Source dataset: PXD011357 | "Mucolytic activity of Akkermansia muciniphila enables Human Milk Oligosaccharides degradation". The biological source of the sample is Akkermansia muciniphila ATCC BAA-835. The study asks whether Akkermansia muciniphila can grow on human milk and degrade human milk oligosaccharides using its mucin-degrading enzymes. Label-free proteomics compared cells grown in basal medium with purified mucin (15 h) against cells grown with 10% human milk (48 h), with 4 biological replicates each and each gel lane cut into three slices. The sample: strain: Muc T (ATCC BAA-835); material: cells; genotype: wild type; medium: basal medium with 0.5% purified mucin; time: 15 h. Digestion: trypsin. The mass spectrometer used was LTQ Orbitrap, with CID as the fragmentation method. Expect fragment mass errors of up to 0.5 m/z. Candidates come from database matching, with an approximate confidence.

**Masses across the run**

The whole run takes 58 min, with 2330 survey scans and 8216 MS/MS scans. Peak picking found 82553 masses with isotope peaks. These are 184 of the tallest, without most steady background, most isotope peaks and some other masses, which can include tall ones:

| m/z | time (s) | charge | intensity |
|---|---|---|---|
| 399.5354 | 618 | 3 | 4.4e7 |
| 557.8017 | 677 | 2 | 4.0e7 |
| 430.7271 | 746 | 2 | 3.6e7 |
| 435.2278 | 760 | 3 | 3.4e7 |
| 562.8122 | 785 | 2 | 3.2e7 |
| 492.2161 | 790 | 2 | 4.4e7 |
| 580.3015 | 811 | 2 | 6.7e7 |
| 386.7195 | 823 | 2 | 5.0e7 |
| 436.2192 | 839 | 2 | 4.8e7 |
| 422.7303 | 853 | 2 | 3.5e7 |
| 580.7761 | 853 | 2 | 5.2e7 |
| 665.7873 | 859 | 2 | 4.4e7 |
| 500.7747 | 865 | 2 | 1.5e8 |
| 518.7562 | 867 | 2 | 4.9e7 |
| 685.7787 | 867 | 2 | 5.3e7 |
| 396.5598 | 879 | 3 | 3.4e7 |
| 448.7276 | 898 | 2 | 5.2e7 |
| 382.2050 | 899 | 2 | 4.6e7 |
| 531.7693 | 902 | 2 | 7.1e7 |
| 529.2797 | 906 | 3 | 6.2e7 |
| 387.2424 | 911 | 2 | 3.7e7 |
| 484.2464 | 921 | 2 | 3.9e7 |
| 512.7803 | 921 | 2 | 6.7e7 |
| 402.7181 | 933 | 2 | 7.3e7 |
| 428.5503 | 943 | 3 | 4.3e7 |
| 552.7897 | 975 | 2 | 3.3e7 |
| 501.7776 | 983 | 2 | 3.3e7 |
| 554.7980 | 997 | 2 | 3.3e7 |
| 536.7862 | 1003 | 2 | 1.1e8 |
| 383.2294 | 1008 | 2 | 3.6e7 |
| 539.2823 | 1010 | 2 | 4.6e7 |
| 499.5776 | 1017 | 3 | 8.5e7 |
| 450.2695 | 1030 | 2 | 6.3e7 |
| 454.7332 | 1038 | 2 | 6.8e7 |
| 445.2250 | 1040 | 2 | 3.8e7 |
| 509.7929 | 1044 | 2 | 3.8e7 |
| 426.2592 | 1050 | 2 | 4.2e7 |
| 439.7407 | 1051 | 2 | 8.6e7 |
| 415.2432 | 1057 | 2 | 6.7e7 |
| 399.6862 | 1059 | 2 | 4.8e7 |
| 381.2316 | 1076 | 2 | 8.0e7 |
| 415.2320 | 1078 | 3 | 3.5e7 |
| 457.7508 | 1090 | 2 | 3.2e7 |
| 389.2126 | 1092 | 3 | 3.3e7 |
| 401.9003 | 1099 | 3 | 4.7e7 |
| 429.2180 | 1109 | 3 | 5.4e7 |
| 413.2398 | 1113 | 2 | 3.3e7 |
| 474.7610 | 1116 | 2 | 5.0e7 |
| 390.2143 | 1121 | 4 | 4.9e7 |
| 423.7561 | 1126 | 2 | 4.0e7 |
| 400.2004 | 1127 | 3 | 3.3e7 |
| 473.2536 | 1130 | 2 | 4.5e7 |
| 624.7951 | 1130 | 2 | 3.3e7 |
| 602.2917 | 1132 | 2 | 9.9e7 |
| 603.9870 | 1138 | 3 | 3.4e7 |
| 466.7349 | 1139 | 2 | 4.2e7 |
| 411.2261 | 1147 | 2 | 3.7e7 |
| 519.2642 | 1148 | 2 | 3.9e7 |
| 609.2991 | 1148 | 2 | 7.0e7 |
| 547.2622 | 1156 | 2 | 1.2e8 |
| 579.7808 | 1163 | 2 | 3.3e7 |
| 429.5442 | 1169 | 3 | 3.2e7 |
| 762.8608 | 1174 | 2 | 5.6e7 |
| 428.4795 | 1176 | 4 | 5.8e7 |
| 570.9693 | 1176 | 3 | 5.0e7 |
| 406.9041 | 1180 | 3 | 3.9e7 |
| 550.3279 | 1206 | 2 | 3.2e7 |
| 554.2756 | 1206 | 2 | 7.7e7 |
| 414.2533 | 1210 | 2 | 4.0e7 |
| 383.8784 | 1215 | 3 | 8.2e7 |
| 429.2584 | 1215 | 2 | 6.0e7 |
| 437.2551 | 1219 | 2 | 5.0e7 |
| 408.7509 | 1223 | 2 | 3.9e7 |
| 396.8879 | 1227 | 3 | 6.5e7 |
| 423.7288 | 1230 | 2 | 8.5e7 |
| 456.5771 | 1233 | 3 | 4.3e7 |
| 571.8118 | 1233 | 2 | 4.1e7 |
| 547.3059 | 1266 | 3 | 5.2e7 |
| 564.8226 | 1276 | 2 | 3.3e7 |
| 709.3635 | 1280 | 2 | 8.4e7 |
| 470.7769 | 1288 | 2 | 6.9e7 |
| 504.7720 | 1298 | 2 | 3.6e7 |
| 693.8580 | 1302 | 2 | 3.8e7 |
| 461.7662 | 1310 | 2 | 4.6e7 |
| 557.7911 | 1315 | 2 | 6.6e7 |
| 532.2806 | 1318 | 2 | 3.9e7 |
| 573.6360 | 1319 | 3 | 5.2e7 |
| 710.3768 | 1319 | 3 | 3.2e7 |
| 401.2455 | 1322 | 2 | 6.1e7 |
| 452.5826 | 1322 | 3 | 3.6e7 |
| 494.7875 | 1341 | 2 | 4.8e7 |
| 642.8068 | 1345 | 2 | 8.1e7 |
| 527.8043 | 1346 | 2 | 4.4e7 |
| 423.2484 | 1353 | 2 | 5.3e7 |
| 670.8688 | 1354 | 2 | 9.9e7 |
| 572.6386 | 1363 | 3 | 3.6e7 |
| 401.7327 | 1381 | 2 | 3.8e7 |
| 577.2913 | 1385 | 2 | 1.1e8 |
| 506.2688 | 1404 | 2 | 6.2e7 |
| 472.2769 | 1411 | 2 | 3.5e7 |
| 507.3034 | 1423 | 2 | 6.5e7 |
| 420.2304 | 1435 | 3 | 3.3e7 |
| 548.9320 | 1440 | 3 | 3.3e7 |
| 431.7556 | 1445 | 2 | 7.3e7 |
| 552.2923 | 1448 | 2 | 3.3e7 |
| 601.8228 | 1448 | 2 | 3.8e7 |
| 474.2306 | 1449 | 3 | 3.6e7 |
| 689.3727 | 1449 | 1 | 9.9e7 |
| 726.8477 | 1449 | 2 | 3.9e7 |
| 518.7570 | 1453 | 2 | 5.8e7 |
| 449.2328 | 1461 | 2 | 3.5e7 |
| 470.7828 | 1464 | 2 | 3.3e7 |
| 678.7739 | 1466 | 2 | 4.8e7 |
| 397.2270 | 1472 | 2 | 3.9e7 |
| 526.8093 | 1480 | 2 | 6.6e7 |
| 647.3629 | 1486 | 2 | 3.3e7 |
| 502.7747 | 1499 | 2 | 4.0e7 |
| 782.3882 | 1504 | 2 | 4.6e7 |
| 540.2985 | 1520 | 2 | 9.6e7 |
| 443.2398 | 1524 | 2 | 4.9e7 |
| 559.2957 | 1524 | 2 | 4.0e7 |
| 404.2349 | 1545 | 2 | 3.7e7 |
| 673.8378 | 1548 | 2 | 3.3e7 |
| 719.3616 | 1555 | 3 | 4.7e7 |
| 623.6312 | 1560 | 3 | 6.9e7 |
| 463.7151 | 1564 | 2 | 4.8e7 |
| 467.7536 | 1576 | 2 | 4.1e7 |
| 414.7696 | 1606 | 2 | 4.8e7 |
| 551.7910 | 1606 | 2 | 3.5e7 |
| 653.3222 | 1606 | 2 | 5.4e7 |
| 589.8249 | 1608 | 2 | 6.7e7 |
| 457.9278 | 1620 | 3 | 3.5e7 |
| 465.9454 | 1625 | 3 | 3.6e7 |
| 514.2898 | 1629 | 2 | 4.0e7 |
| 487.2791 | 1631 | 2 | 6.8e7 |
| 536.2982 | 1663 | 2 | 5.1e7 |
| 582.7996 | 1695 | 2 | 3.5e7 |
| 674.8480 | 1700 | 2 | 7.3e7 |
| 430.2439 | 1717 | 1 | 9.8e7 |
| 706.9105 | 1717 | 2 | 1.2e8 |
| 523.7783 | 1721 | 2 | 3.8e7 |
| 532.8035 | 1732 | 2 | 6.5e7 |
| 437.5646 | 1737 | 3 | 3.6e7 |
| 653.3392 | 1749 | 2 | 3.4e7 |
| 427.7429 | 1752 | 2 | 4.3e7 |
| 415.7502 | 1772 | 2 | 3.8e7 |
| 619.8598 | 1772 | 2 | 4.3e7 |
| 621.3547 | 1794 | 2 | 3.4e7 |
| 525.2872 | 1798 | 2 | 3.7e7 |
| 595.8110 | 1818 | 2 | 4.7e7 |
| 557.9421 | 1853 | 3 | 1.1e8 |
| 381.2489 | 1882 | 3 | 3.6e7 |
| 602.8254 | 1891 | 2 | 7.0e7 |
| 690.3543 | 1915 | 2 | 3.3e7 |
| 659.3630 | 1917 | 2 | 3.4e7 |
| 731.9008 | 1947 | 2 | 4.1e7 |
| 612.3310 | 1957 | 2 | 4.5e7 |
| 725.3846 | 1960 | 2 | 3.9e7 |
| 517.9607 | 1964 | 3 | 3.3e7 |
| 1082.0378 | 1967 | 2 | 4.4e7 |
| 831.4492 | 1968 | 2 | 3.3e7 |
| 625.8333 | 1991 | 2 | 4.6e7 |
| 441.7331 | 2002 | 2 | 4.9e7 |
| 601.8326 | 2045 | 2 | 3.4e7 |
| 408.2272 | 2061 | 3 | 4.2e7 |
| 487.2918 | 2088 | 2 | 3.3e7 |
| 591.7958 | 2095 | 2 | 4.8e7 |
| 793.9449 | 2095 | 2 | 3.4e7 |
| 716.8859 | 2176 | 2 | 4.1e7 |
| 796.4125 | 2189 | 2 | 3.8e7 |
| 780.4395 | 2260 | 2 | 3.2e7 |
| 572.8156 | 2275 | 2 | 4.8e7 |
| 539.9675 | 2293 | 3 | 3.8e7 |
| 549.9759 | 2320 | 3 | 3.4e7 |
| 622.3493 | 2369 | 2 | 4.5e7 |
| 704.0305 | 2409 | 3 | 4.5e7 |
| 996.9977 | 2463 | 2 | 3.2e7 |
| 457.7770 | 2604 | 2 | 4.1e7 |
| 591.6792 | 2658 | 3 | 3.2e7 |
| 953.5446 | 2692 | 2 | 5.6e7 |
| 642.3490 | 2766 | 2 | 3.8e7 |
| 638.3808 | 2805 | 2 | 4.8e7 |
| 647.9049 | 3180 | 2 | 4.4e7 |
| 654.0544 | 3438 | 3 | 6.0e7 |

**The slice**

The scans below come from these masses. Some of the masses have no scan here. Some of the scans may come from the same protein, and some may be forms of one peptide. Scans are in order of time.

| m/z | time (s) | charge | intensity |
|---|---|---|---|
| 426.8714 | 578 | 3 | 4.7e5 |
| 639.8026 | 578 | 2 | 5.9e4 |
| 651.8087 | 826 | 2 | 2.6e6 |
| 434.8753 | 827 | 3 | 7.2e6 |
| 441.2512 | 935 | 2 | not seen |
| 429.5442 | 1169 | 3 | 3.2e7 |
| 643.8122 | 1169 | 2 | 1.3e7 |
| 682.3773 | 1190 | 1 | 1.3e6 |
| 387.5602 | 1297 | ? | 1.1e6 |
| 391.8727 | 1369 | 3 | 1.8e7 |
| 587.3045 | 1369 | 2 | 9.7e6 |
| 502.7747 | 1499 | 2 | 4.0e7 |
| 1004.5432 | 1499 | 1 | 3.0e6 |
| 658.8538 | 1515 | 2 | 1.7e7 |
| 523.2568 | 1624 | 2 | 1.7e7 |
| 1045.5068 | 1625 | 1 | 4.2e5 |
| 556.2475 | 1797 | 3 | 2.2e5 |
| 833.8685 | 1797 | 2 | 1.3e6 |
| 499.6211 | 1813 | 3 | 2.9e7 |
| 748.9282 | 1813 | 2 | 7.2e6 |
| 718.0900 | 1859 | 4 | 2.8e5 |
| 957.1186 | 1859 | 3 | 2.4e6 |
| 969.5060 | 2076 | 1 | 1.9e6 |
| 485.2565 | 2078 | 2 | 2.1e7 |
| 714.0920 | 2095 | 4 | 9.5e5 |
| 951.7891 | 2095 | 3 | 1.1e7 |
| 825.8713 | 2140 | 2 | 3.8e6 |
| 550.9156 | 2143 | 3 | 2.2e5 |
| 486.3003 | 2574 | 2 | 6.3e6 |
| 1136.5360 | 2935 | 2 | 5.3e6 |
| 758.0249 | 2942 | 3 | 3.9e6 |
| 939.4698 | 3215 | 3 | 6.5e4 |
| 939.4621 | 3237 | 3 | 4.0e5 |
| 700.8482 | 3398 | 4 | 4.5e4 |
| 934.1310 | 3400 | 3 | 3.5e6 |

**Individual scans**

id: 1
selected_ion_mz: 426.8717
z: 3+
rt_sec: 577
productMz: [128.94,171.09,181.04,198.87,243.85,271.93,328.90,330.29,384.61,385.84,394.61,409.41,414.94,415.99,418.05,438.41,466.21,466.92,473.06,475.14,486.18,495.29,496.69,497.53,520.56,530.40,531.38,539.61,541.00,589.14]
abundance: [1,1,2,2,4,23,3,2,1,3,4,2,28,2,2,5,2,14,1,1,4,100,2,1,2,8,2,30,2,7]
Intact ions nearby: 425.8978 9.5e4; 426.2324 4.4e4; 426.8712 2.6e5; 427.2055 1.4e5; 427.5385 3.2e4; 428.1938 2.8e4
Possible sequences:
1. EC[+57.0215]GGSEEAAKIK (near certain, 99%)
Protein: Methylmalonyl-CoA mutase (Amuc_1984, B2UNS9)
Fragment annotation:
271.93: b2-H2O
394.61: y7²⁺
438.41: y8²⁺
466.92: y9²⁺
495.29: y10²⁺
530.40: y5
531.38: y5 isotope

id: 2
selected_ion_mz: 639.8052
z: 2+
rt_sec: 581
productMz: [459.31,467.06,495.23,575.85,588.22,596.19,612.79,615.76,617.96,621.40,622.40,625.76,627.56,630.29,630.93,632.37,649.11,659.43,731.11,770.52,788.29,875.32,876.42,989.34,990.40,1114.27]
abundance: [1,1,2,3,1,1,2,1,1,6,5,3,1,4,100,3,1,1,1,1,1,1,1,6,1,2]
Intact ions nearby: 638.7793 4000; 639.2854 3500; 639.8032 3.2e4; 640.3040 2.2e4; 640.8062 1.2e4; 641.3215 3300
Possible sequences:
1. EC[+57.0215]GGSEEAAKIK (near certain, 99%)
Protein: Methylmalonyl-CoA mutase (Amuc_1984, B2UNS9)
Fragment annotation:
630.93: prec-H2O²⁺
989.34: y10
990.40: y10 isotope

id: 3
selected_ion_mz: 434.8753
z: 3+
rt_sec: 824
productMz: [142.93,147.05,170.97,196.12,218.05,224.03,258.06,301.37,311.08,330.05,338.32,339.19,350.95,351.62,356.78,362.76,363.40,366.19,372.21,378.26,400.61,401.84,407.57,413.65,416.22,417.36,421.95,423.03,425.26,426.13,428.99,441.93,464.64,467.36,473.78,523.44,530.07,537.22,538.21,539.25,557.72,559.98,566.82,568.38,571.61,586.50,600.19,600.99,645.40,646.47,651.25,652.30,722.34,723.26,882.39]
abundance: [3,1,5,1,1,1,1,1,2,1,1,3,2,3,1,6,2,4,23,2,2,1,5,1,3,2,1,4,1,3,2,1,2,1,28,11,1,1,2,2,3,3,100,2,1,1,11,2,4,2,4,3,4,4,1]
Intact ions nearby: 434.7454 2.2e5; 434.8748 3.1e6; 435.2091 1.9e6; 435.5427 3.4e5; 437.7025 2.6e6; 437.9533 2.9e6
Possible sequences:
1. GLSVDETAAHM[+15.9949]R (near certain, 99%)
Protein: Methylmalonyl-CoA mutase (Amuc_1984, B2UNS9)
Fragment annotation:
170.97: b2
339.19: b4-H2O
372.21: y10-H2O³⁺
423.03: b9²⁺
473.78: y8²⁺
523.44: y9²⁺
557.72: y10-H2O²⁺
566.82: y10²⁺

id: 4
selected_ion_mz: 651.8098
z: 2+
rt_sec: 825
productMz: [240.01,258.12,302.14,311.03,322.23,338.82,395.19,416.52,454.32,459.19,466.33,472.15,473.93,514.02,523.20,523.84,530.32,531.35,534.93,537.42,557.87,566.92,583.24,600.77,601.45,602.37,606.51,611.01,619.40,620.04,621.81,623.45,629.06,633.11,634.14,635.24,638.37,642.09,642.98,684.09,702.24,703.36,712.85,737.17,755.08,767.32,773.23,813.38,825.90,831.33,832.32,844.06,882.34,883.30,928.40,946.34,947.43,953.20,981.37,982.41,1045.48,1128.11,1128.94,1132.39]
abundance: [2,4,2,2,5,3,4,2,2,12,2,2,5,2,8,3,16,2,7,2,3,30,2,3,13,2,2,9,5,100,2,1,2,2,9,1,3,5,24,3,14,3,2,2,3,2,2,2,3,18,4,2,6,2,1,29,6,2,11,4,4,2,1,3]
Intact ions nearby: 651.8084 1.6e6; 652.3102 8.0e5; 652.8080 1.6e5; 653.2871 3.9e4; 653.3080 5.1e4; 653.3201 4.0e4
Same neutral mass as scan 3, at another charge and at about the same time. Recurring here: scan 3's y8²⁺, y9²⁺ and y10²⁺.
Possible sequences:
1. GLSVDETAAHM[+15.9949]R (near certain, 99%)
Protein: Methylmalonyl-CoA mutase (Amuc_1984, B2UNS9)
Fragment annotation:
258.12: b3
322.23: y2
459.19: y3
473.93: y8²⁺
523.20: y9²⁺
530.32: y4
531.35: y4 isotope
566.92: y10²⁺
601.45: y5 or b6
642.98: prec-H2O²⁺
702.24: y6 or b7
831.33: y7
832.32: y7 isotope
946.34: y8
947.43: y8 isotope
981.37: b10
982.41: b10 isotope
1045.48: y9
1132.39: y10

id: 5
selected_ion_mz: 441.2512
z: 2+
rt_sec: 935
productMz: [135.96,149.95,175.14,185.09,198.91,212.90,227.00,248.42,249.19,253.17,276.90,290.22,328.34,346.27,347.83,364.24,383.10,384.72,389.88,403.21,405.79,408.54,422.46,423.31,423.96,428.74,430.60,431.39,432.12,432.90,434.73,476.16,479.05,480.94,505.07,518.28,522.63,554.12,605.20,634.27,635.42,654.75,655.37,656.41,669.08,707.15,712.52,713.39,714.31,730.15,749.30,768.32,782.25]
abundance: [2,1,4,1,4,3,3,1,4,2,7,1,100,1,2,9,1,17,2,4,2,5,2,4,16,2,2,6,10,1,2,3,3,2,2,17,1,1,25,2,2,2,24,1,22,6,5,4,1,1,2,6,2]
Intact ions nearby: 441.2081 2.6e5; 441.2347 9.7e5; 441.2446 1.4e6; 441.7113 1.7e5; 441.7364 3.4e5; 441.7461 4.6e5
Possible sequences:
1. LLHDLDR (very likely, 90%)
Protein: Methylmalonyl-CoA mutase (Amuc_1984, B2UNS9)
Fragment annotation:
175.14: y1
227.00: b2
328.34: y5²⁺
364.24: b3
384.72: y6²⁺
403.21: y3
432.12: prec-H2O²⁺
479.05: b4
518.28: y4
655.37: y5
656.41: y5 isotope
768.32: y6

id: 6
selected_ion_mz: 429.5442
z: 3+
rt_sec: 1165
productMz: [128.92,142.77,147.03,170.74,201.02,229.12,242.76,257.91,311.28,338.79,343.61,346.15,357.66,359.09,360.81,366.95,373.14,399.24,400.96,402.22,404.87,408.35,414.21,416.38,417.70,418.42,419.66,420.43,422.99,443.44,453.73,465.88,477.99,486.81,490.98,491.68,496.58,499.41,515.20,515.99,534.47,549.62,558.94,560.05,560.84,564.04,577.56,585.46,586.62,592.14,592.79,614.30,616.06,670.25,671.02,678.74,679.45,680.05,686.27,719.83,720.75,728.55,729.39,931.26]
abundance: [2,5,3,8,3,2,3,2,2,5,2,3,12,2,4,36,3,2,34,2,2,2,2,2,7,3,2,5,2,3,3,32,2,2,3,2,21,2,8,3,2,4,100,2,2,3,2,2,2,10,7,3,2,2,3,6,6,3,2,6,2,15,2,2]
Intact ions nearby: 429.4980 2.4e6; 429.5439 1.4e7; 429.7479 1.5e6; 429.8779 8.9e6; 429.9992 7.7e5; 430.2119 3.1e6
Compared with scan 3, this peptide measures about 15.99 Da lighter. Shifted by that mass, divided by the ion's charge: scan 3's y8²⁺ to 465.88, y9²⁺ to 515.20, y10²⁺ to 558.94.
Possible sequences:
1. GLSVDETAAHMR (near certain, 99%)
Protein: Methylmalonyl-CoA mutase (Amuc_1984, B2UNS9)
Fragment annotation:
366.95: y10-H2O³⁺
408.35: y7²⁺
465.88: y8²⁺
515.20: y9²⁺
558.94: y10²⁺
585.46: y5

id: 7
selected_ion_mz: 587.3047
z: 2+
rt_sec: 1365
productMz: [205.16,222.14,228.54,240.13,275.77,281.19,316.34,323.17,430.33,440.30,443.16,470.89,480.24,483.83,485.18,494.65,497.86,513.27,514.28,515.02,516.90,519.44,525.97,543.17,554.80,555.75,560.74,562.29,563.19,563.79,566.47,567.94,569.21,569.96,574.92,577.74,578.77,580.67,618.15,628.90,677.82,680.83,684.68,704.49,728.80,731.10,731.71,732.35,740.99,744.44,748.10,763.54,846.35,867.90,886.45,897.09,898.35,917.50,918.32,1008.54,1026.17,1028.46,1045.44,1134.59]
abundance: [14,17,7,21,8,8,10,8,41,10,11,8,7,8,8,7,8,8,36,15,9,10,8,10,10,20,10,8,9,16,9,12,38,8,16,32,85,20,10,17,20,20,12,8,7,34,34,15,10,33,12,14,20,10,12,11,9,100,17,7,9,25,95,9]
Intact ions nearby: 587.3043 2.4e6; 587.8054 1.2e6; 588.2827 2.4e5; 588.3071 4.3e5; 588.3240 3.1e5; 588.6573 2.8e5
Possible sequences:
1. KQADWDAALR (near certain, 99%)
Protein: Methylmalonyl-CoA mutase (Amuc_1984, B2UNS9)
Fragment annotation:
240.13: b2-NH3
430.33: y4
443.16: b4
578.77: prec-H2O²⁺
731.10: y6
744.44: b6
846.35: y7
886.45: b8
917.50: y8
918.32: y8 isotope
1028.46: y9-NH3
1045.44: y9

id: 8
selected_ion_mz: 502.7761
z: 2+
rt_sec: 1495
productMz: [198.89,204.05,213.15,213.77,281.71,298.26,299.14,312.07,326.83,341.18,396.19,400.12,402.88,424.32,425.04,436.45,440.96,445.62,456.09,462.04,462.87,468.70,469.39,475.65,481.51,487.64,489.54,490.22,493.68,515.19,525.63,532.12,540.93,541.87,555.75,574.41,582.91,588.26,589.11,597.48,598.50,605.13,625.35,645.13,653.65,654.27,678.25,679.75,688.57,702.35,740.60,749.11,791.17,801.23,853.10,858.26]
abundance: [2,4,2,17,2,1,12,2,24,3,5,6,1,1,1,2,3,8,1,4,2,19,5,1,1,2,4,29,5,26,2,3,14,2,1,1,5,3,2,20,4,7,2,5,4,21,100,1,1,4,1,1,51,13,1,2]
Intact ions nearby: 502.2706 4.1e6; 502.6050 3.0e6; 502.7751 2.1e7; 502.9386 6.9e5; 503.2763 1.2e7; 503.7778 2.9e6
Possible sequences:
1. GGVLYDPVGK (near certain, 99%)
Protein: Methylmalonyl-CoA mutase (Amuc_1984, B2UNS9)
Fragment annotation:
204.05: y2
213.77: b3
299.14: a4
326.83: b4
396.19: y7²⁺
400.12: y4
445.62: y8²⁺
490.22: b5
493.68: prec-H2O²⁺
515.19: y5
605.13: b6
678.25: y6
702.35: b7
791.17: y7
801.23: b8

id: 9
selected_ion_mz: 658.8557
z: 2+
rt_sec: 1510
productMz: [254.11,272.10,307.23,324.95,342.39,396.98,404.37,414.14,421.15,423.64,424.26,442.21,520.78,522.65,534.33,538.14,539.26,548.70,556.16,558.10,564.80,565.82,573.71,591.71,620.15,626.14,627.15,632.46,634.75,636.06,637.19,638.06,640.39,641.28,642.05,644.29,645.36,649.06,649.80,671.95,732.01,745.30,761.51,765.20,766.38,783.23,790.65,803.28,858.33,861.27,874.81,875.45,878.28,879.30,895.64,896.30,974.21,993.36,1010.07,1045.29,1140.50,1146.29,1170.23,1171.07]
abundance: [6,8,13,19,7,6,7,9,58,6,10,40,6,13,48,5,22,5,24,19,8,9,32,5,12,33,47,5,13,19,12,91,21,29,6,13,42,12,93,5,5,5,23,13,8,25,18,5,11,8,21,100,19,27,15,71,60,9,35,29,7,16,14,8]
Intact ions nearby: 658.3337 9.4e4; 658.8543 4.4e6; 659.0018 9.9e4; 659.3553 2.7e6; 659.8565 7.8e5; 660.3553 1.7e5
Possible sequences:
1. GLTAVNVQLNC[+57.0215]K (near certain, 99%)
Protein: Methylmalonyl-CoA mutase (Amuc_1984, B2UNS9)
Fragment annotation:
254.11: b3-H2O
272.10: b3
307.23: y2
324.95: b4-H2O
414.14: a5
421.15: y3
424.26: b5-H2O
442.21: b5
534.33: y4
538.14: b6-H2O
539.26: b6-NH3
556.16: b6
564.80: y10-H2O²⁺
573.71: y10²⁺
644.29: y5-H2O
649.80: prec-H2O²⁺
761.51: y6
765.20: b8-H2O
783.23: b8
858.33: y7-NH3
875.45: y7
878.28: b9-H2O
879.30: b9-NH3
896.30: b9
974.21: y8
993.36: b10-NH3
1045.29: y9
1146.29: y10

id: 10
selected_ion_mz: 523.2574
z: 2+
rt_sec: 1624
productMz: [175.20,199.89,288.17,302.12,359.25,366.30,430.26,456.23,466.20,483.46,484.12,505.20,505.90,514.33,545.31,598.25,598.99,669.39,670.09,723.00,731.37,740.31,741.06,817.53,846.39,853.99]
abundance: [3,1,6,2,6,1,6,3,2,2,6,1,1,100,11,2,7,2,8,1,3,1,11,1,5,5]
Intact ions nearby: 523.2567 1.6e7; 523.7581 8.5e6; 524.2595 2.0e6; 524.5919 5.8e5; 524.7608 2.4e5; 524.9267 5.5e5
Against scan 7, the neutral mass is about 128.09 Da lighter. Recurring here: that scan's y4, y6 and y7.
Possible sequences:
1. QADWDAALR (near certain, 99%)
Protein: Methylmalonyl-CoA mutase (Amuc_1984, B2UNS9)
Fragment annotation:
175.20: y1
288.17: y2
359.25: y3
430.26: y4
484.12: b4-NH3
514.33: prec-H2O²⁺
545.31: y5
598.25: b5-H2O
669.39: b6-H2O
670.09: b6-NH3
731.37: y6
740.31: b7-H2O
846.39: y7

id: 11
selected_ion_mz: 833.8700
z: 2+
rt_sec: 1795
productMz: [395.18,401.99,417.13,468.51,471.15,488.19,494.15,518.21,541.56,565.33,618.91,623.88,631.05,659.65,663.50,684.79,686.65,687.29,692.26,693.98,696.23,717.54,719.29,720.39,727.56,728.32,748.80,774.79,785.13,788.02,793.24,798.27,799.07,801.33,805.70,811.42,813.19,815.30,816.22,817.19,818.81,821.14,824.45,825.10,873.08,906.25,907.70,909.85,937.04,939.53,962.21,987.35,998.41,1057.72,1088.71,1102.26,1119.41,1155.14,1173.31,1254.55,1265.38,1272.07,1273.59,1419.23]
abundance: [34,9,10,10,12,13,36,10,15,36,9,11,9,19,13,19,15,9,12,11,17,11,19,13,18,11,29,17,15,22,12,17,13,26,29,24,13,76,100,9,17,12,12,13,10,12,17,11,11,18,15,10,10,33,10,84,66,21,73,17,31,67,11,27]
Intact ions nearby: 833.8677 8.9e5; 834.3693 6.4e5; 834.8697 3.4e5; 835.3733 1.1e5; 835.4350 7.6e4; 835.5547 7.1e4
Possible sequences:
1. GIC[+57.0215]AYYDQMAVM[+15.9949]TK (near certain, 99%)
Protein: Methylmalonyl-CoA mutase (Amuc_1984, B2UNS9)
Fragment annotation:
395.18: y3
401.99: b4
494.15: y4
565.33: y5 or b5
696.23: y6
748.80: y12²⁺
939.53: y8
1102.26: y9 or b9
1173.31: b10
1265.38: y10

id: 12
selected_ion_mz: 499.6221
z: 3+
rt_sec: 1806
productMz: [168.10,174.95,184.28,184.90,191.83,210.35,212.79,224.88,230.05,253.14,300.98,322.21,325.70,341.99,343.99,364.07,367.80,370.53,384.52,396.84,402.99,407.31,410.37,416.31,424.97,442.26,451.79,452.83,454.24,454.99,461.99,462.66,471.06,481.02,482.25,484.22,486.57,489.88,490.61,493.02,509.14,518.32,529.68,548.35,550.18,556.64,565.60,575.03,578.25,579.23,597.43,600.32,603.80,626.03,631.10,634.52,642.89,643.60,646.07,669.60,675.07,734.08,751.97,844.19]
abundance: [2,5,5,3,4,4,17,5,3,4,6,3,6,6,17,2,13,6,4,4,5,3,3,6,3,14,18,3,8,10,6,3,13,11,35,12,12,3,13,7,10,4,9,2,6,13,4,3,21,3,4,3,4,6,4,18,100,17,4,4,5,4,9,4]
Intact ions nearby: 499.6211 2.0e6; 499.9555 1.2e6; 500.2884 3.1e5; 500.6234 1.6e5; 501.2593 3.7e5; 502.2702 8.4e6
Possible sequences:
1. LVEGITLHPIYNK (very likely, 95%)
Protein: Methylmalonyl-CoA mutase (Amuc_1984, B2UNS9)
Fragment annotation:
212.79: y3²⁺
481.02: b9²⁺
484.22: a5 or y8-H2O²⁺
578.25: y10²⁺
634.52: y5 or y11-NH3²⁺
642.89: y11²⁺

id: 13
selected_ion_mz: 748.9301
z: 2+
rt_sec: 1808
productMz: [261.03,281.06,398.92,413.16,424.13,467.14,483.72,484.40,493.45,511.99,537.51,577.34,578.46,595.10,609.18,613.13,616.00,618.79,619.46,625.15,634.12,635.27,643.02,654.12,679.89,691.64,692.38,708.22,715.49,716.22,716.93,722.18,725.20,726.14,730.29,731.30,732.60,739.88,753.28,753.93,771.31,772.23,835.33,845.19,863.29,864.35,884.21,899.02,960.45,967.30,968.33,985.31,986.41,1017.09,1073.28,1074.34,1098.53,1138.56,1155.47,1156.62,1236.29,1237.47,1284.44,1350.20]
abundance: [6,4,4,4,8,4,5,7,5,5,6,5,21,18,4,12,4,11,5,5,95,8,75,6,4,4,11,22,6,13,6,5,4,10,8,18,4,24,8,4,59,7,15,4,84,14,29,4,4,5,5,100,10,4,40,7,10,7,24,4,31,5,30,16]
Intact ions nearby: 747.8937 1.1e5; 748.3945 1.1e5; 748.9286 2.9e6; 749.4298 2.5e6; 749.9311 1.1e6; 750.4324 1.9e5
Possible sequences:
1. LVEGITLHPIYNK (near certain, 99%)
Protein: Methylmalonyl-CoA mutase (Amuc_1984, B2UNS9)
Fragment annotation:
261.03: y2
398.92: b4
424.13: y3
511.99: b5
578.46: y10²⁺
595.10: b6-H2O
613.13: b6
618.79: b11²⁺
634.12: y5
635.27: y5 isotope
643.02: y11²⁺
692.38: y12²⁺
708.22: b7-H2O
726.14: b7
739.88: prec-H2O²⁺
753.28: y6-H2O
771.31: y6
772.23: y6 isotope
835.33: a8
845.19: b8-H2O
863.29: b8
864.35: b8 isotope
884.21: y7
960.45: b9
967.30: y8-H2O
968.33: y8-NH3
985.31: y8
986.41: y8 isotope
1073.28: b10
1074.34: b10 isotope
1098.53: y9
1155.47: y10
1156.62: y10 isotope
1236.29: b11
1237.47: b11 isotope
1284.44: y11

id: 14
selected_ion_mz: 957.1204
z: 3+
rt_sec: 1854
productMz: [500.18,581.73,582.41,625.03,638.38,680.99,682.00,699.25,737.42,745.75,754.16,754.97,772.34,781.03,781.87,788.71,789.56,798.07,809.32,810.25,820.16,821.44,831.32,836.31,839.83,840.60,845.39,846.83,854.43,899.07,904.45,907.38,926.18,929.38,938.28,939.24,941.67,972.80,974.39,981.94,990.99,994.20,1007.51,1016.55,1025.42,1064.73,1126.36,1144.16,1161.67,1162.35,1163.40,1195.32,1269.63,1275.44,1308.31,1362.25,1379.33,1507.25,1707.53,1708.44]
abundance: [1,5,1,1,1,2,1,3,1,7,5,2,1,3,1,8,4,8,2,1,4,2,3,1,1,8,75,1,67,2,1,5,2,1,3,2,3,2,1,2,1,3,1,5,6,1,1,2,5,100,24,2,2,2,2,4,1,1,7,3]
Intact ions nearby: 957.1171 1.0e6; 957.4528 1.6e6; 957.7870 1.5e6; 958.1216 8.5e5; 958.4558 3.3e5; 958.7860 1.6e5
Possible sequences:
1. ALGYM[+15.9949]EKPC[+57.0215]EIAQSIPASSPEDFNAK (very likely, 85%)
Protein: Methylmalonyl-CoA mutase (Amuc_1984, B2UNS9)
Fragment annotation:
581.73: y11²⁺
754.16: b13²⁺
788.71: b14-H2O²⁺
809.32: b7
810.25: b7 isotope
820.16: y7
845.39: b15-H2O²⁺
854.43: b15²⁺
907.38: y8
938.28: b17²⁺
981.94: b18²⁺
994.20: y9
1025.42: b19²⁺
1162.35: y11
1163.40: y11 isotope
1275.44: y12
1308.31: b11
1707.53: b15
1708.44: b15 isotope

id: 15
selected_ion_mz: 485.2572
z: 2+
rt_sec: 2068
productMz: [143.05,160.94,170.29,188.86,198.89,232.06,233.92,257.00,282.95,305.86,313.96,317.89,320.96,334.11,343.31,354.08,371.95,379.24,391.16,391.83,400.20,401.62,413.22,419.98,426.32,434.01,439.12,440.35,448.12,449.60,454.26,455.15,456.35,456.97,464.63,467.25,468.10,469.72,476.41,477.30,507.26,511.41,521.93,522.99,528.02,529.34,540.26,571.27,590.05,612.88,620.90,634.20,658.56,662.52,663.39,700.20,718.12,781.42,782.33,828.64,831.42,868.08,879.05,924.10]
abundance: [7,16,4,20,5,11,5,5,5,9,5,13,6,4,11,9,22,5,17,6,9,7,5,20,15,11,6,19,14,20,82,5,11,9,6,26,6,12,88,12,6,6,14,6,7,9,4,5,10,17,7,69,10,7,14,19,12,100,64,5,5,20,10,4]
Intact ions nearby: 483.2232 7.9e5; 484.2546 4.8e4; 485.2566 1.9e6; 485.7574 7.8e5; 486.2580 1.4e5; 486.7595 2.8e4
Possible sequences:
1. TSFWTLSK (very likely, 95%)
Protein: Methylmalonyl-CoA mutase (Amuc_1984, B2UNS9)
Fragment annotation:
160.94: a2
188.86: b2
233.92: y2
317.89: b3-H2O
391.16: y6²⁺
448.12: y4
476.41: prec-H2O²⁺
521.93: b4
522.99: b4 isotope
634.20: y5
718.12: b6-H2O
781.42: y6
782.33: y6 isotope
868.08: y7

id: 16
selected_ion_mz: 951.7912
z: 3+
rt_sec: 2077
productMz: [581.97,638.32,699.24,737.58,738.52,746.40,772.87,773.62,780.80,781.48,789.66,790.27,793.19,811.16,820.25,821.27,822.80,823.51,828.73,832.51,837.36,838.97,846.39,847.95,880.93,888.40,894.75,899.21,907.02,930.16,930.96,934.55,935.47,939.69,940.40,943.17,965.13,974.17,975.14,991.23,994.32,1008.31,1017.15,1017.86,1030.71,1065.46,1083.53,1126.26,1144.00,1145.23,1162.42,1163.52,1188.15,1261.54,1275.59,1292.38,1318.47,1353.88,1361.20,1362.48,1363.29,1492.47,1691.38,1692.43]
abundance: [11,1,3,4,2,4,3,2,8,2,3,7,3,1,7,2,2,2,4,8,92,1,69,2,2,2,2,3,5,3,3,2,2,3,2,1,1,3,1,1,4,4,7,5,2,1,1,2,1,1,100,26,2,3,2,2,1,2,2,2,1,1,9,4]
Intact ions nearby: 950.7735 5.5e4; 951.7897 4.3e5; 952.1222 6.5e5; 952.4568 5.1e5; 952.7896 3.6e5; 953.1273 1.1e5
Compared with scan 14, the neutral mass is about 15.99 Da lighter. Recurring here: that scan's y7, y9, y11 and y11²⁺. Shifted by that mass, divided by the ion's charge: that scan's b7 to 793.19, b13²⁺ to 746.40, b15²⁺ to 846.39, b17²⁺ to 930.16, b19²⁺ to 1017.86.
Possible sequences:
1. ALGYMEKPC[+57.0215]EIAQSIPASSPEDFNAK (near certain, 98%)
Protein: Methylmalonyl-CoA mutase (Amuc_1984, B2UNS9)
Fragment annotation:
581.97: y11²⁺
746.40: b13²⁺
780.80: b14-H2O²⁺
790.27: b14²⁺
793.19: b7
820.25: y7
821.27: y7 isotope
828.73: y16-H2O²⁺
837.36: b15-H2O²⁺
846.39: b15²⁺
930.16: b17²⁺
994.32: y9
1008.31: b19-H2O²⁺
1017.86: b19²⁺
1162.42: y11
1163.52: y11 isotope
1261.54: b23²⁺
1362.48: y13
1363.29: y13 isotope

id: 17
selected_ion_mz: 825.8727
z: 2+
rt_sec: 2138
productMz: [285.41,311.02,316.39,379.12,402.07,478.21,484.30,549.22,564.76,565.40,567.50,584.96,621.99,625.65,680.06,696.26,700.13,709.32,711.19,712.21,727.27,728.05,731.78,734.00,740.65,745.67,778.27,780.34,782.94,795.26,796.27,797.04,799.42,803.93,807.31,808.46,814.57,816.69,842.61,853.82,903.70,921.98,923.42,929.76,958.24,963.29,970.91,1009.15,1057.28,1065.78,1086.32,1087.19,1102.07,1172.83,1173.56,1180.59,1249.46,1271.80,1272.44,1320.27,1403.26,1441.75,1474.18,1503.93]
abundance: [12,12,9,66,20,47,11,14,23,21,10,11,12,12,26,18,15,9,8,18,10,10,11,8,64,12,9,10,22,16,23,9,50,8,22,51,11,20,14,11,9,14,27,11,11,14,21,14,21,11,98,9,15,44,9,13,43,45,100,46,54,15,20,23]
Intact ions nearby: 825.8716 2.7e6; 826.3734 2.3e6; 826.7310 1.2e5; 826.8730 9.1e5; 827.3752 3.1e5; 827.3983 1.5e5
Compared with scan 11, the neutral mass is about 15.99 Da lighter. The peaks in common include scan 11's b4 and b10. Shifted by that mass: that scan's y3 to 379.12, y4 to 478.21, y6 to 680.06, y8 to 923.42, y10 to 1249.46.
Possible sequences:
1. GIC[+57.0215]AYYDQMAVMTK (near certain, 99%)
Protein: Methylmalonyl-CoA mutase (Amuc_1984, B2UNS9)
Fragment annotation:
379.12: y3
402.07: b4
478.21: y4
549.22: y5
680.06: y6
700.13: a6
728.05: b6
740.65: y12²⁺
808.46: y7
816.69: prec-H2O²⁺
923.42: y8
1086.32: y9
1087.19: y9 isotope
1173.56: b10
1249.46: y10
1272.44: b11
1320.27: y11
1403.26: b12

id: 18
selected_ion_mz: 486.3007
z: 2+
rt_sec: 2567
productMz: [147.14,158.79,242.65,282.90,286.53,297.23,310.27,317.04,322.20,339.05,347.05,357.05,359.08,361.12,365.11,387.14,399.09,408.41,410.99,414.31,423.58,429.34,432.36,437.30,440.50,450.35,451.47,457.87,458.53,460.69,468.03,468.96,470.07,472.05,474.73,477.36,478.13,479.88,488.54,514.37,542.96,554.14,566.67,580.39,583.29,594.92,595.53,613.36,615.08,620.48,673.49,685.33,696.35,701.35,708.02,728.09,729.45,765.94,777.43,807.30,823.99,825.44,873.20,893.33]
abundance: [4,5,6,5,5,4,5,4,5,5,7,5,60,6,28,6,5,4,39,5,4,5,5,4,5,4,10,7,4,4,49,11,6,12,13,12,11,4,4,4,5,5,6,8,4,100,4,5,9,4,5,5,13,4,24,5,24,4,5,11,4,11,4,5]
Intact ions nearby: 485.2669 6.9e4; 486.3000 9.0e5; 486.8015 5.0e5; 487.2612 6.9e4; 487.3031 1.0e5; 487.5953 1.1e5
Possible sequences:
1. ELWAIIVK (toss-up, 60%)
Protein: Methylmalonyl-CoA mutase (Amuc_1984, B2UNS9), if the peptide is right
Fragment annotation:
147.14: y1
158.79: Imm-W
359.08: y3
365.11: y6²⁺
410.99: b3-H2O
472.05: y4
477.36: prec-H2O²⁺
613.36: b5
729.45: y6
807.30: b7-H2O
825.44: b7 or y7-NH3

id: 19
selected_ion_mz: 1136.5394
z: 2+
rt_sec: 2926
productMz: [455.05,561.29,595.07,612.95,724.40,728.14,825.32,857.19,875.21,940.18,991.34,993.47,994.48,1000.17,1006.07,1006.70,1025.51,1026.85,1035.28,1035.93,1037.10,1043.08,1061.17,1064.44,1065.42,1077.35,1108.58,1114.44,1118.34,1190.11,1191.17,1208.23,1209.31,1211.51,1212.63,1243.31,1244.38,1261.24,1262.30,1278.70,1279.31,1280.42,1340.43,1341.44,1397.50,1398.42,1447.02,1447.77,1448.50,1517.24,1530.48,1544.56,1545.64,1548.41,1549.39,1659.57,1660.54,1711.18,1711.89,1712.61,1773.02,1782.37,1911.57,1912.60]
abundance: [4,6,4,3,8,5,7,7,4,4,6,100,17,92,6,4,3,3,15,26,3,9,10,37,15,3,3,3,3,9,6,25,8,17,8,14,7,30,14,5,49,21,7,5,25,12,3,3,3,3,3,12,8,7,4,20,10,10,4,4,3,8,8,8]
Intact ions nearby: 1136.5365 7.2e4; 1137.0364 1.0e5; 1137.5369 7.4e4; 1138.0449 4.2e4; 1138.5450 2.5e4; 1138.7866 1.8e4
Possible sequences:
1. TTAPEIDFGEFAPATYAEWR (near certain, 99%)
Protein: Methylmalonyl-CoA mutase (Amuc_1984, B2UNS9)
Fragment annotation:
561.29: y4
595.07: b6-H2O
724.40: y5
728.14: b7
825.32: y6
857.19: b8-H2O
875.21: b8
993.47: y8
994.48: y8 isotope
1000.17: y17²⁺
1035.93: y18²⁺
1061.17: b10
1064.44: y9
1065.42: y9 isotope
1208.23: b11
1209.31: b11 isotope
1211.51: y10
1212.63: y10 isotope
1261.24: b12-H2O
1262.30: b12-H2O isotope
1279.31: b12
1280.42: b12 isotope
1340.43: y11
1341.44: y11 isotope
1397.50: y12
1398.42: y12 isotope
1447.77: b14
1530.48: b15-H2O
1544.56: y13
1545.64: y13 isotope
1548.41: b15
1549.39: b15 isotope
1659.57: y14
1660.54: y14 isotope
1911.57: b18
1912.60: b18 isotope

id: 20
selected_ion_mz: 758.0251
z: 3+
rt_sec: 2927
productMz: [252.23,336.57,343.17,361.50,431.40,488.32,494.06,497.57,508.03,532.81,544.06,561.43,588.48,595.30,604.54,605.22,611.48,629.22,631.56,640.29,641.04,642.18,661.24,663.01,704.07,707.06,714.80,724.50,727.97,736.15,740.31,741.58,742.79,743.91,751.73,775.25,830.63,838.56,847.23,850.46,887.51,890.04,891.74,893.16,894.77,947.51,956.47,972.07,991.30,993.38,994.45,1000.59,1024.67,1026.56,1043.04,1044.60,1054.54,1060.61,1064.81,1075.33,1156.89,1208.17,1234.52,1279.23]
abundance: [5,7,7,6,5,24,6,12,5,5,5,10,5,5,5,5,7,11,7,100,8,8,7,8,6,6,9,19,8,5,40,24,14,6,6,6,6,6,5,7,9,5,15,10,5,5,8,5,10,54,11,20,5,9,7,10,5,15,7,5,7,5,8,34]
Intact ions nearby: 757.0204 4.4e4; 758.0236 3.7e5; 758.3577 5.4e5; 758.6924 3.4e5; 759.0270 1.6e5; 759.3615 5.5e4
Same neutral mass as scan 19, at another charge and at about the same time. The peaks in common include that scan's b12, y4 and y8.
Possible sequences:
1. TTAPEIDFGEFAPATYAEWR (very likely, 90%)
Protein: Methylmalonyl-CoA mutase (Amuc_1984, B2UNS9)
Fragment annotation:
497.57: y8²⁺
532.81: y9²⁺
561.43: y4
595.30: b6-H2O
640.29: b12²⁺
724.50: b14²⁺ or y5
891.74: b17²⁺
956.47: b18²⁺
991.30: y17-H2O²⁺ or y17-NH3²⁺
993.38: y8
994.45: y8 isotope
1026.56: y18-H2O²⁺
1279.23: b12

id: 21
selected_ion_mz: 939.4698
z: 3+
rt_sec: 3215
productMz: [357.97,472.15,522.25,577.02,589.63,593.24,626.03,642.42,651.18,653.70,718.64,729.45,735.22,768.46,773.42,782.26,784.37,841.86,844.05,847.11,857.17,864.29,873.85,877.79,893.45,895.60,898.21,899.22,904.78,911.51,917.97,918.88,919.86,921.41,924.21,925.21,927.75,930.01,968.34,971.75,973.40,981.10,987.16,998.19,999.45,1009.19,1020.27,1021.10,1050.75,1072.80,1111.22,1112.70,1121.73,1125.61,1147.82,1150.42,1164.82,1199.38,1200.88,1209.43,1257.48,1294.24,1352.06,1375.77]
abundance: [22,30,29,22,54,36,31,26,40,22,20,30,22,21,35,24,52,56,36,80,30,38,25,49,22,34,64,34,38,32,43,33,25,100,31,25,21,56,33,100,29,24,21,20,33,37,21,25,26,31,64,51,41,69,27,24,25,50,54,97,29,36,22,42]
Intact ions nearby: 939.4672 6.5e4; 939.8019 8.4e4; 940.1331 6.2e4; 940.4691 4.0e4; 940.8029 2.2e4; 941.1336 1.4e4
Possible sequences:
1. LDGLPVYVTPGSC[+57.0215]GLGTLSM[+15.9949]FLNTC[+57.0215]K (very likely, 90%)
Protein: Methylmalonyl-CoA mutase (Amuc_1984, B2UNS9)
Fragment annotation:
522.25: y4
729.45: y13²⁺
782.26: y6
930.01: y17²⁺
1009.19: b20-H2O²⁺
1021.10: y19-H2O²⁺
1112.70: b11
1209.43: y22²⁺
1352.06: y25²⁺

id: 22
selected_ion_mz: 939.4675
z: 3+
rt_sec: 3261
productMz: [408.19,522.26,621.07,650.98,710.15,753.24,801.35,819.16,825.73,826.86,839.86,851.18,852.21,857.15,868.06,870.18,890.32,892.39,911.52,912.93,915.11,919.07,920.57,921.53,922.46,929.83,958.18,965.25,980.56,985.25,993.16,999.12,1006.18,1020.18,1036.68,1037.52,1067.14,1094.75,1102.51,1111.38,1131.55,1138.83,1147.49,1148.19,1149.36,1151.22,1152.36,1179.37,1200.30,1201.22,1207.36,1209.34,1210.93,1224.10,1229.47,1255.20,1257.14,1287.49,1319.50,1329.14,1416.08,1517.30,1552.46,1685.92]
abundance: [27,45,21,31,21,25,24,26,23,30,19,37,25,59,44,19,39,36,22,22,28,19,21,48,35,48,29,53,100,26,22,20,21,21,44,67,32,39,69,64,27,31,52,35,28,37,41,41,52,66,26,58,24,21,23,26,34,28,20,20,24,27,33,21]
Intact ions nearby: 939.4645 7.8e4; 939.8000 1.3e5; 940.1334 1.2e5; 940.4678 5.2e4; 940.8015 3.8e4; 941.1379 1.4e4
Possible sequences:
1. LDGLPVYVTPGSC[+57.0215]GLGTLSM[+15.9949]FLNTC[+57.0215]K (likely, 70%)
2. LDGLPVYVTP[+15.9949]GSC[+57.0215]GLGTLSMFLNTC[+57.0215]K (long shot, 15%)
Protein: Methylmalonyl-CoA mutase (Amuc_1984, B2UNS9)
Fragment annotation (top candidate):
408.19: y3
522.26: y4
911.52: y7-H2O
929.83: y17²⁺
980.56: y18²⁺
1111.38: y20²⁺
1148.19: b22²⁺
1287.49: y11

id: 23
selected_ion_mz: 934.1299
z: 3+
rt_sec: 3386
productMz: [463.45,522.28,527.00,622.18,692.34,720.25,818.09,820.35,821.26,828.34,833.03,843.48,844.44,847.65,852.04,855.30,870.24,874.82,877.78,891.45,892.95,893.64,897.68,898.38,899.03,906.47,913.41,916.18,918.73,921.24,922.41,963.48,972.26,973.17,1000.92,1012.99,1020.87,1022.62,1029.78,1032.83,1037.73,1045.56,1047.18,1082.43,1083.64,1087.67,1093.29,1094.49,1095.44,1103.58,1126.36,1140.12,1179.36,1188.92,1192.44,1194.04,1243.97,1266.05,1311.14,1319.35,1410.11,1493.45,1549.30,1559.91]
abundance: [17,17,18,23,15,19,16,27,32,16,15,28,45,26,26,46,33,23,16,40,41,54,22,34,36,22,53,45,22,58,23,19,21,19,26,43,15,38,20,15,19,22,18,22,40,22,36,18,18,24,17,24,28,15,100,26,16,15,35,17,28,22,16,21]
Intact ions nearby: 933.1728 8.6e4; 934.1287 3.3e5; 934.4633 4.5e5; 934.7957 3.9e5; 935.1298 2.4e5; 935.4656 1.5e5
Possible sequences:
1. LDGLPVYVTPGSC[+57.0215]GLGTLSMFLNTC[+57.0215]K (very likely, 90%)
Protein: Methylmalonyl-CoA mutase (Amuc_1984, B2UNS9)
Fragment annotation:
522.28: y4
844.44: b17²⁺
913.41: y7
1083.64: b21²⁺
1103.58: y20²⁺
1140.12: b22²⁺

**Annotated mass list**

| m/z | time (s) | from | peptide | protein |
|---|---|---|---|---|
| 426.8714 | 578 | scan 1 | EC[+57.0215]GGSEEAAKIK | Methylmalonyl-CoA mutase (B2UNS9) |
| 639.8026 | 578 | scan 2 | EC[+57.0215]GGSEEAAKIK | Methylmalonyl-CoA mutase (B2UNS9) |
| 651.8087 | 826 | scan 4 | GLSVDETAAHM[+15.9949]R | Methylmalonyl-CoA mutase (B2UNS9) |
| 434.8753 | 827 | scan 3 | GLSVDETAAHM[+15.9949]R | Methylmalonyl-CoA mutase (B2UNS9) |
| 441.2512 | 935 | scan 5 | LLHDLDR | Methylmalonyl-CoA mutase (B2UNS9) |
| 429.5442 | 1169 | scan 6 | GLSVDETAAHMR | Methylmalonyl-CoA mutase (B2UNS9) |
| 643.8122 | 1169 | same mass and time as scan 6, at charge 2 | GLSVDETAAHMR | Methylmalonyl-CoA mutase (B2UNS9) |
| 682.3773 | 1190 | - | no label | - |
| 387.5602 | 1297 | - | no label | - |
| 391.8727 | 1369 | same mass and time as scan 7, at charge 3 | KQADWDAALR | Methylmalonyl-CoA mutase (B2UNS9) |
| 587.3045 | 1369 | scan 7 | KQADWDAALR | Methylmalonyl-CoA mutase (B2UNS9) |
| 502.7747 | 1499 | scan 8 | GGVLYDPVGK | Methylmalonyl-CoA mutase (B2UNS9) |
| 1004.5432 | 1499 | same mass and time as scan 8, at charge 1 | GGVLYDPVGK | Methylmalonyl-CoA mutase (B2UNS9) |
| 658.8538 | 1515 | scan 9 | GLTAVNVQLNC[+57.0215]K | Methylmalonyl-CoA mutase (B2UNS9) |
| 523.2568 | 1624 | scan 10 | QADWDAALR | Methylmalonyl-CoA mutase (B2UNS9) |
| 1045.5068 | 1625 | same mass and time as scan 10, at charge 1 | QADWDAALR | Methylmalonyl-CoA mutase (B2UNS9) |
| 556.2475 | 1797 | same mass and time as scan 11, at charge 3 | GIC[+57.0215]AYYDQMAVM[+15.9949]TK | Methylmalonyl-CoA mutase (B2UNS9) |
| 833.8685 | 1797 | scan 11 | GIC[+57.0215]AYYDQMAVM[+15.9949]TK | Methylmalonyl-CoA mutase (B2UNS9) |
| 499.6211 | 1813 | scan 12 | LVEGITLHPIYNK | Methylmalonyl-CoA mutase (B2UNS9) |
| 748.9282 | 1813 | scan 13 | LVEGITLHPIYNK | Methylmalonyl-CoA mutase (B2UNS9) |
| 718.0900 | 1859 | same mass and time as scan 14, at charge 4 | ALGYM[+15.9949]EKPC[+57.0215]EIAQSIPASSPEDFNAK | Methylmalonyl-CoA mutase (B2UNS9) |
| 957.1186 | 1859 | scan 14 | ALGYM[+15.9949]EKPC[+57.0215]EIAQSIPASSPEDFNAK | Methylmalonyl-CoA mutase (B2UNS9) |
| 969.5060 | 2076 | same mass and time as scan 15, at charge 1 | TSFWTLSK | Methylmalonyl-CoA mutase (B2UNS9) |
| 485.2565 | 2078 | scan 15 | TSFWTLSK | Methylmalonyl-CoA mutase (B2UNS9) |
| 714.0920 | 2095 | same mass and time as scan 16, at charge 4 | ALGYMEKPC[+57.0215]EIAQSIPASSPEDFNAK | Methylmalonyl-CoA mutase (B2UNS9) |
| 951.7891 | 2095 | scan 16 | ALGYMEKPC[+57.0215]EIAQSIPASSPEDFNAK | Methylmalonyl-CoA mutase (B2UNS9) |
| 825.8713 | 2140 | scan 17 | GIC[+57.0215]AYYDQMAVMTK | Methylmalonyl-CoA mutase (B2UNS9) |
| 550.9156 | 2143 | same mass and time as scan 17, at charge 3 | GIC[+57.0215]AYYDQMAVMTK | Methylmalonyl-CoA mutase (B2UNS9) |
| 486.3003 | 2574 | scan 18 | ELWAIIVK (uncertain) | Methylmalonyl-CoA mutase (B2UNS9), if the peptide is right |
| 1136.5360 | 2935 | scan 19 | TTAPEIDFGEFAPATYAEWR | Methylmalonyl-CoA mutase (B2UNS9) |
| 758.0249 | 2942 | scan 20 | TTAPEIDFGEFAPATYAEWR | Methylmalonyl-CoA mutase (B2UNS9) |
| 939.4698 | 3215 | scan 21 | LDGLPVYVTPGSC[+57.0215]GLGTLSM[+15.9949]FLNTC[+57.0215]K | Methylmalonyl-CoA mutase (B2UNS9) |
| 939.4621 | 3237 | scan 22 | LDGLPVYVTPGSC[+57.0215]GLGTLSM[+15.9949]FLNTC[+57.0215]K (site uncertain) | Methylmalonyl-CoA mutase (B2UNS9) |
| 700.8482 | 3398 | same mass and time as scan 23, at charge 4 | LDGLPVYVTPGSC[+57.0215]GLGTLSMFLNTC[+57.0215]K | Methylmalonyl-CoA mutase (B2UNS9) |
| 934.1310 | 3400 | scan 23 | LDGLPVYVTPGSC[+57.0215]GLGTLSMFLNTC[+57.0215]K | Methylmalonyl-CoA mutase (B2UNS9) |

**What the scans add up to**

- Scans 1, 2, 3, 4, 5, 6, 7, 8, 9, 10, 11, 12, 13, 14, 15, 16, 17, 19, 20, 21, 22 and 23: 13 peptides of Methylmalonyl-CoA mutase (Amuc_1984, B2UNS9). These scans cover residues 7-26, 46-58, 79-123, 130-139, 143-168, 179-188, 200-213, 261-272, 301-312 and 317-324 of its 684 residues. Scan 18 may belong here too.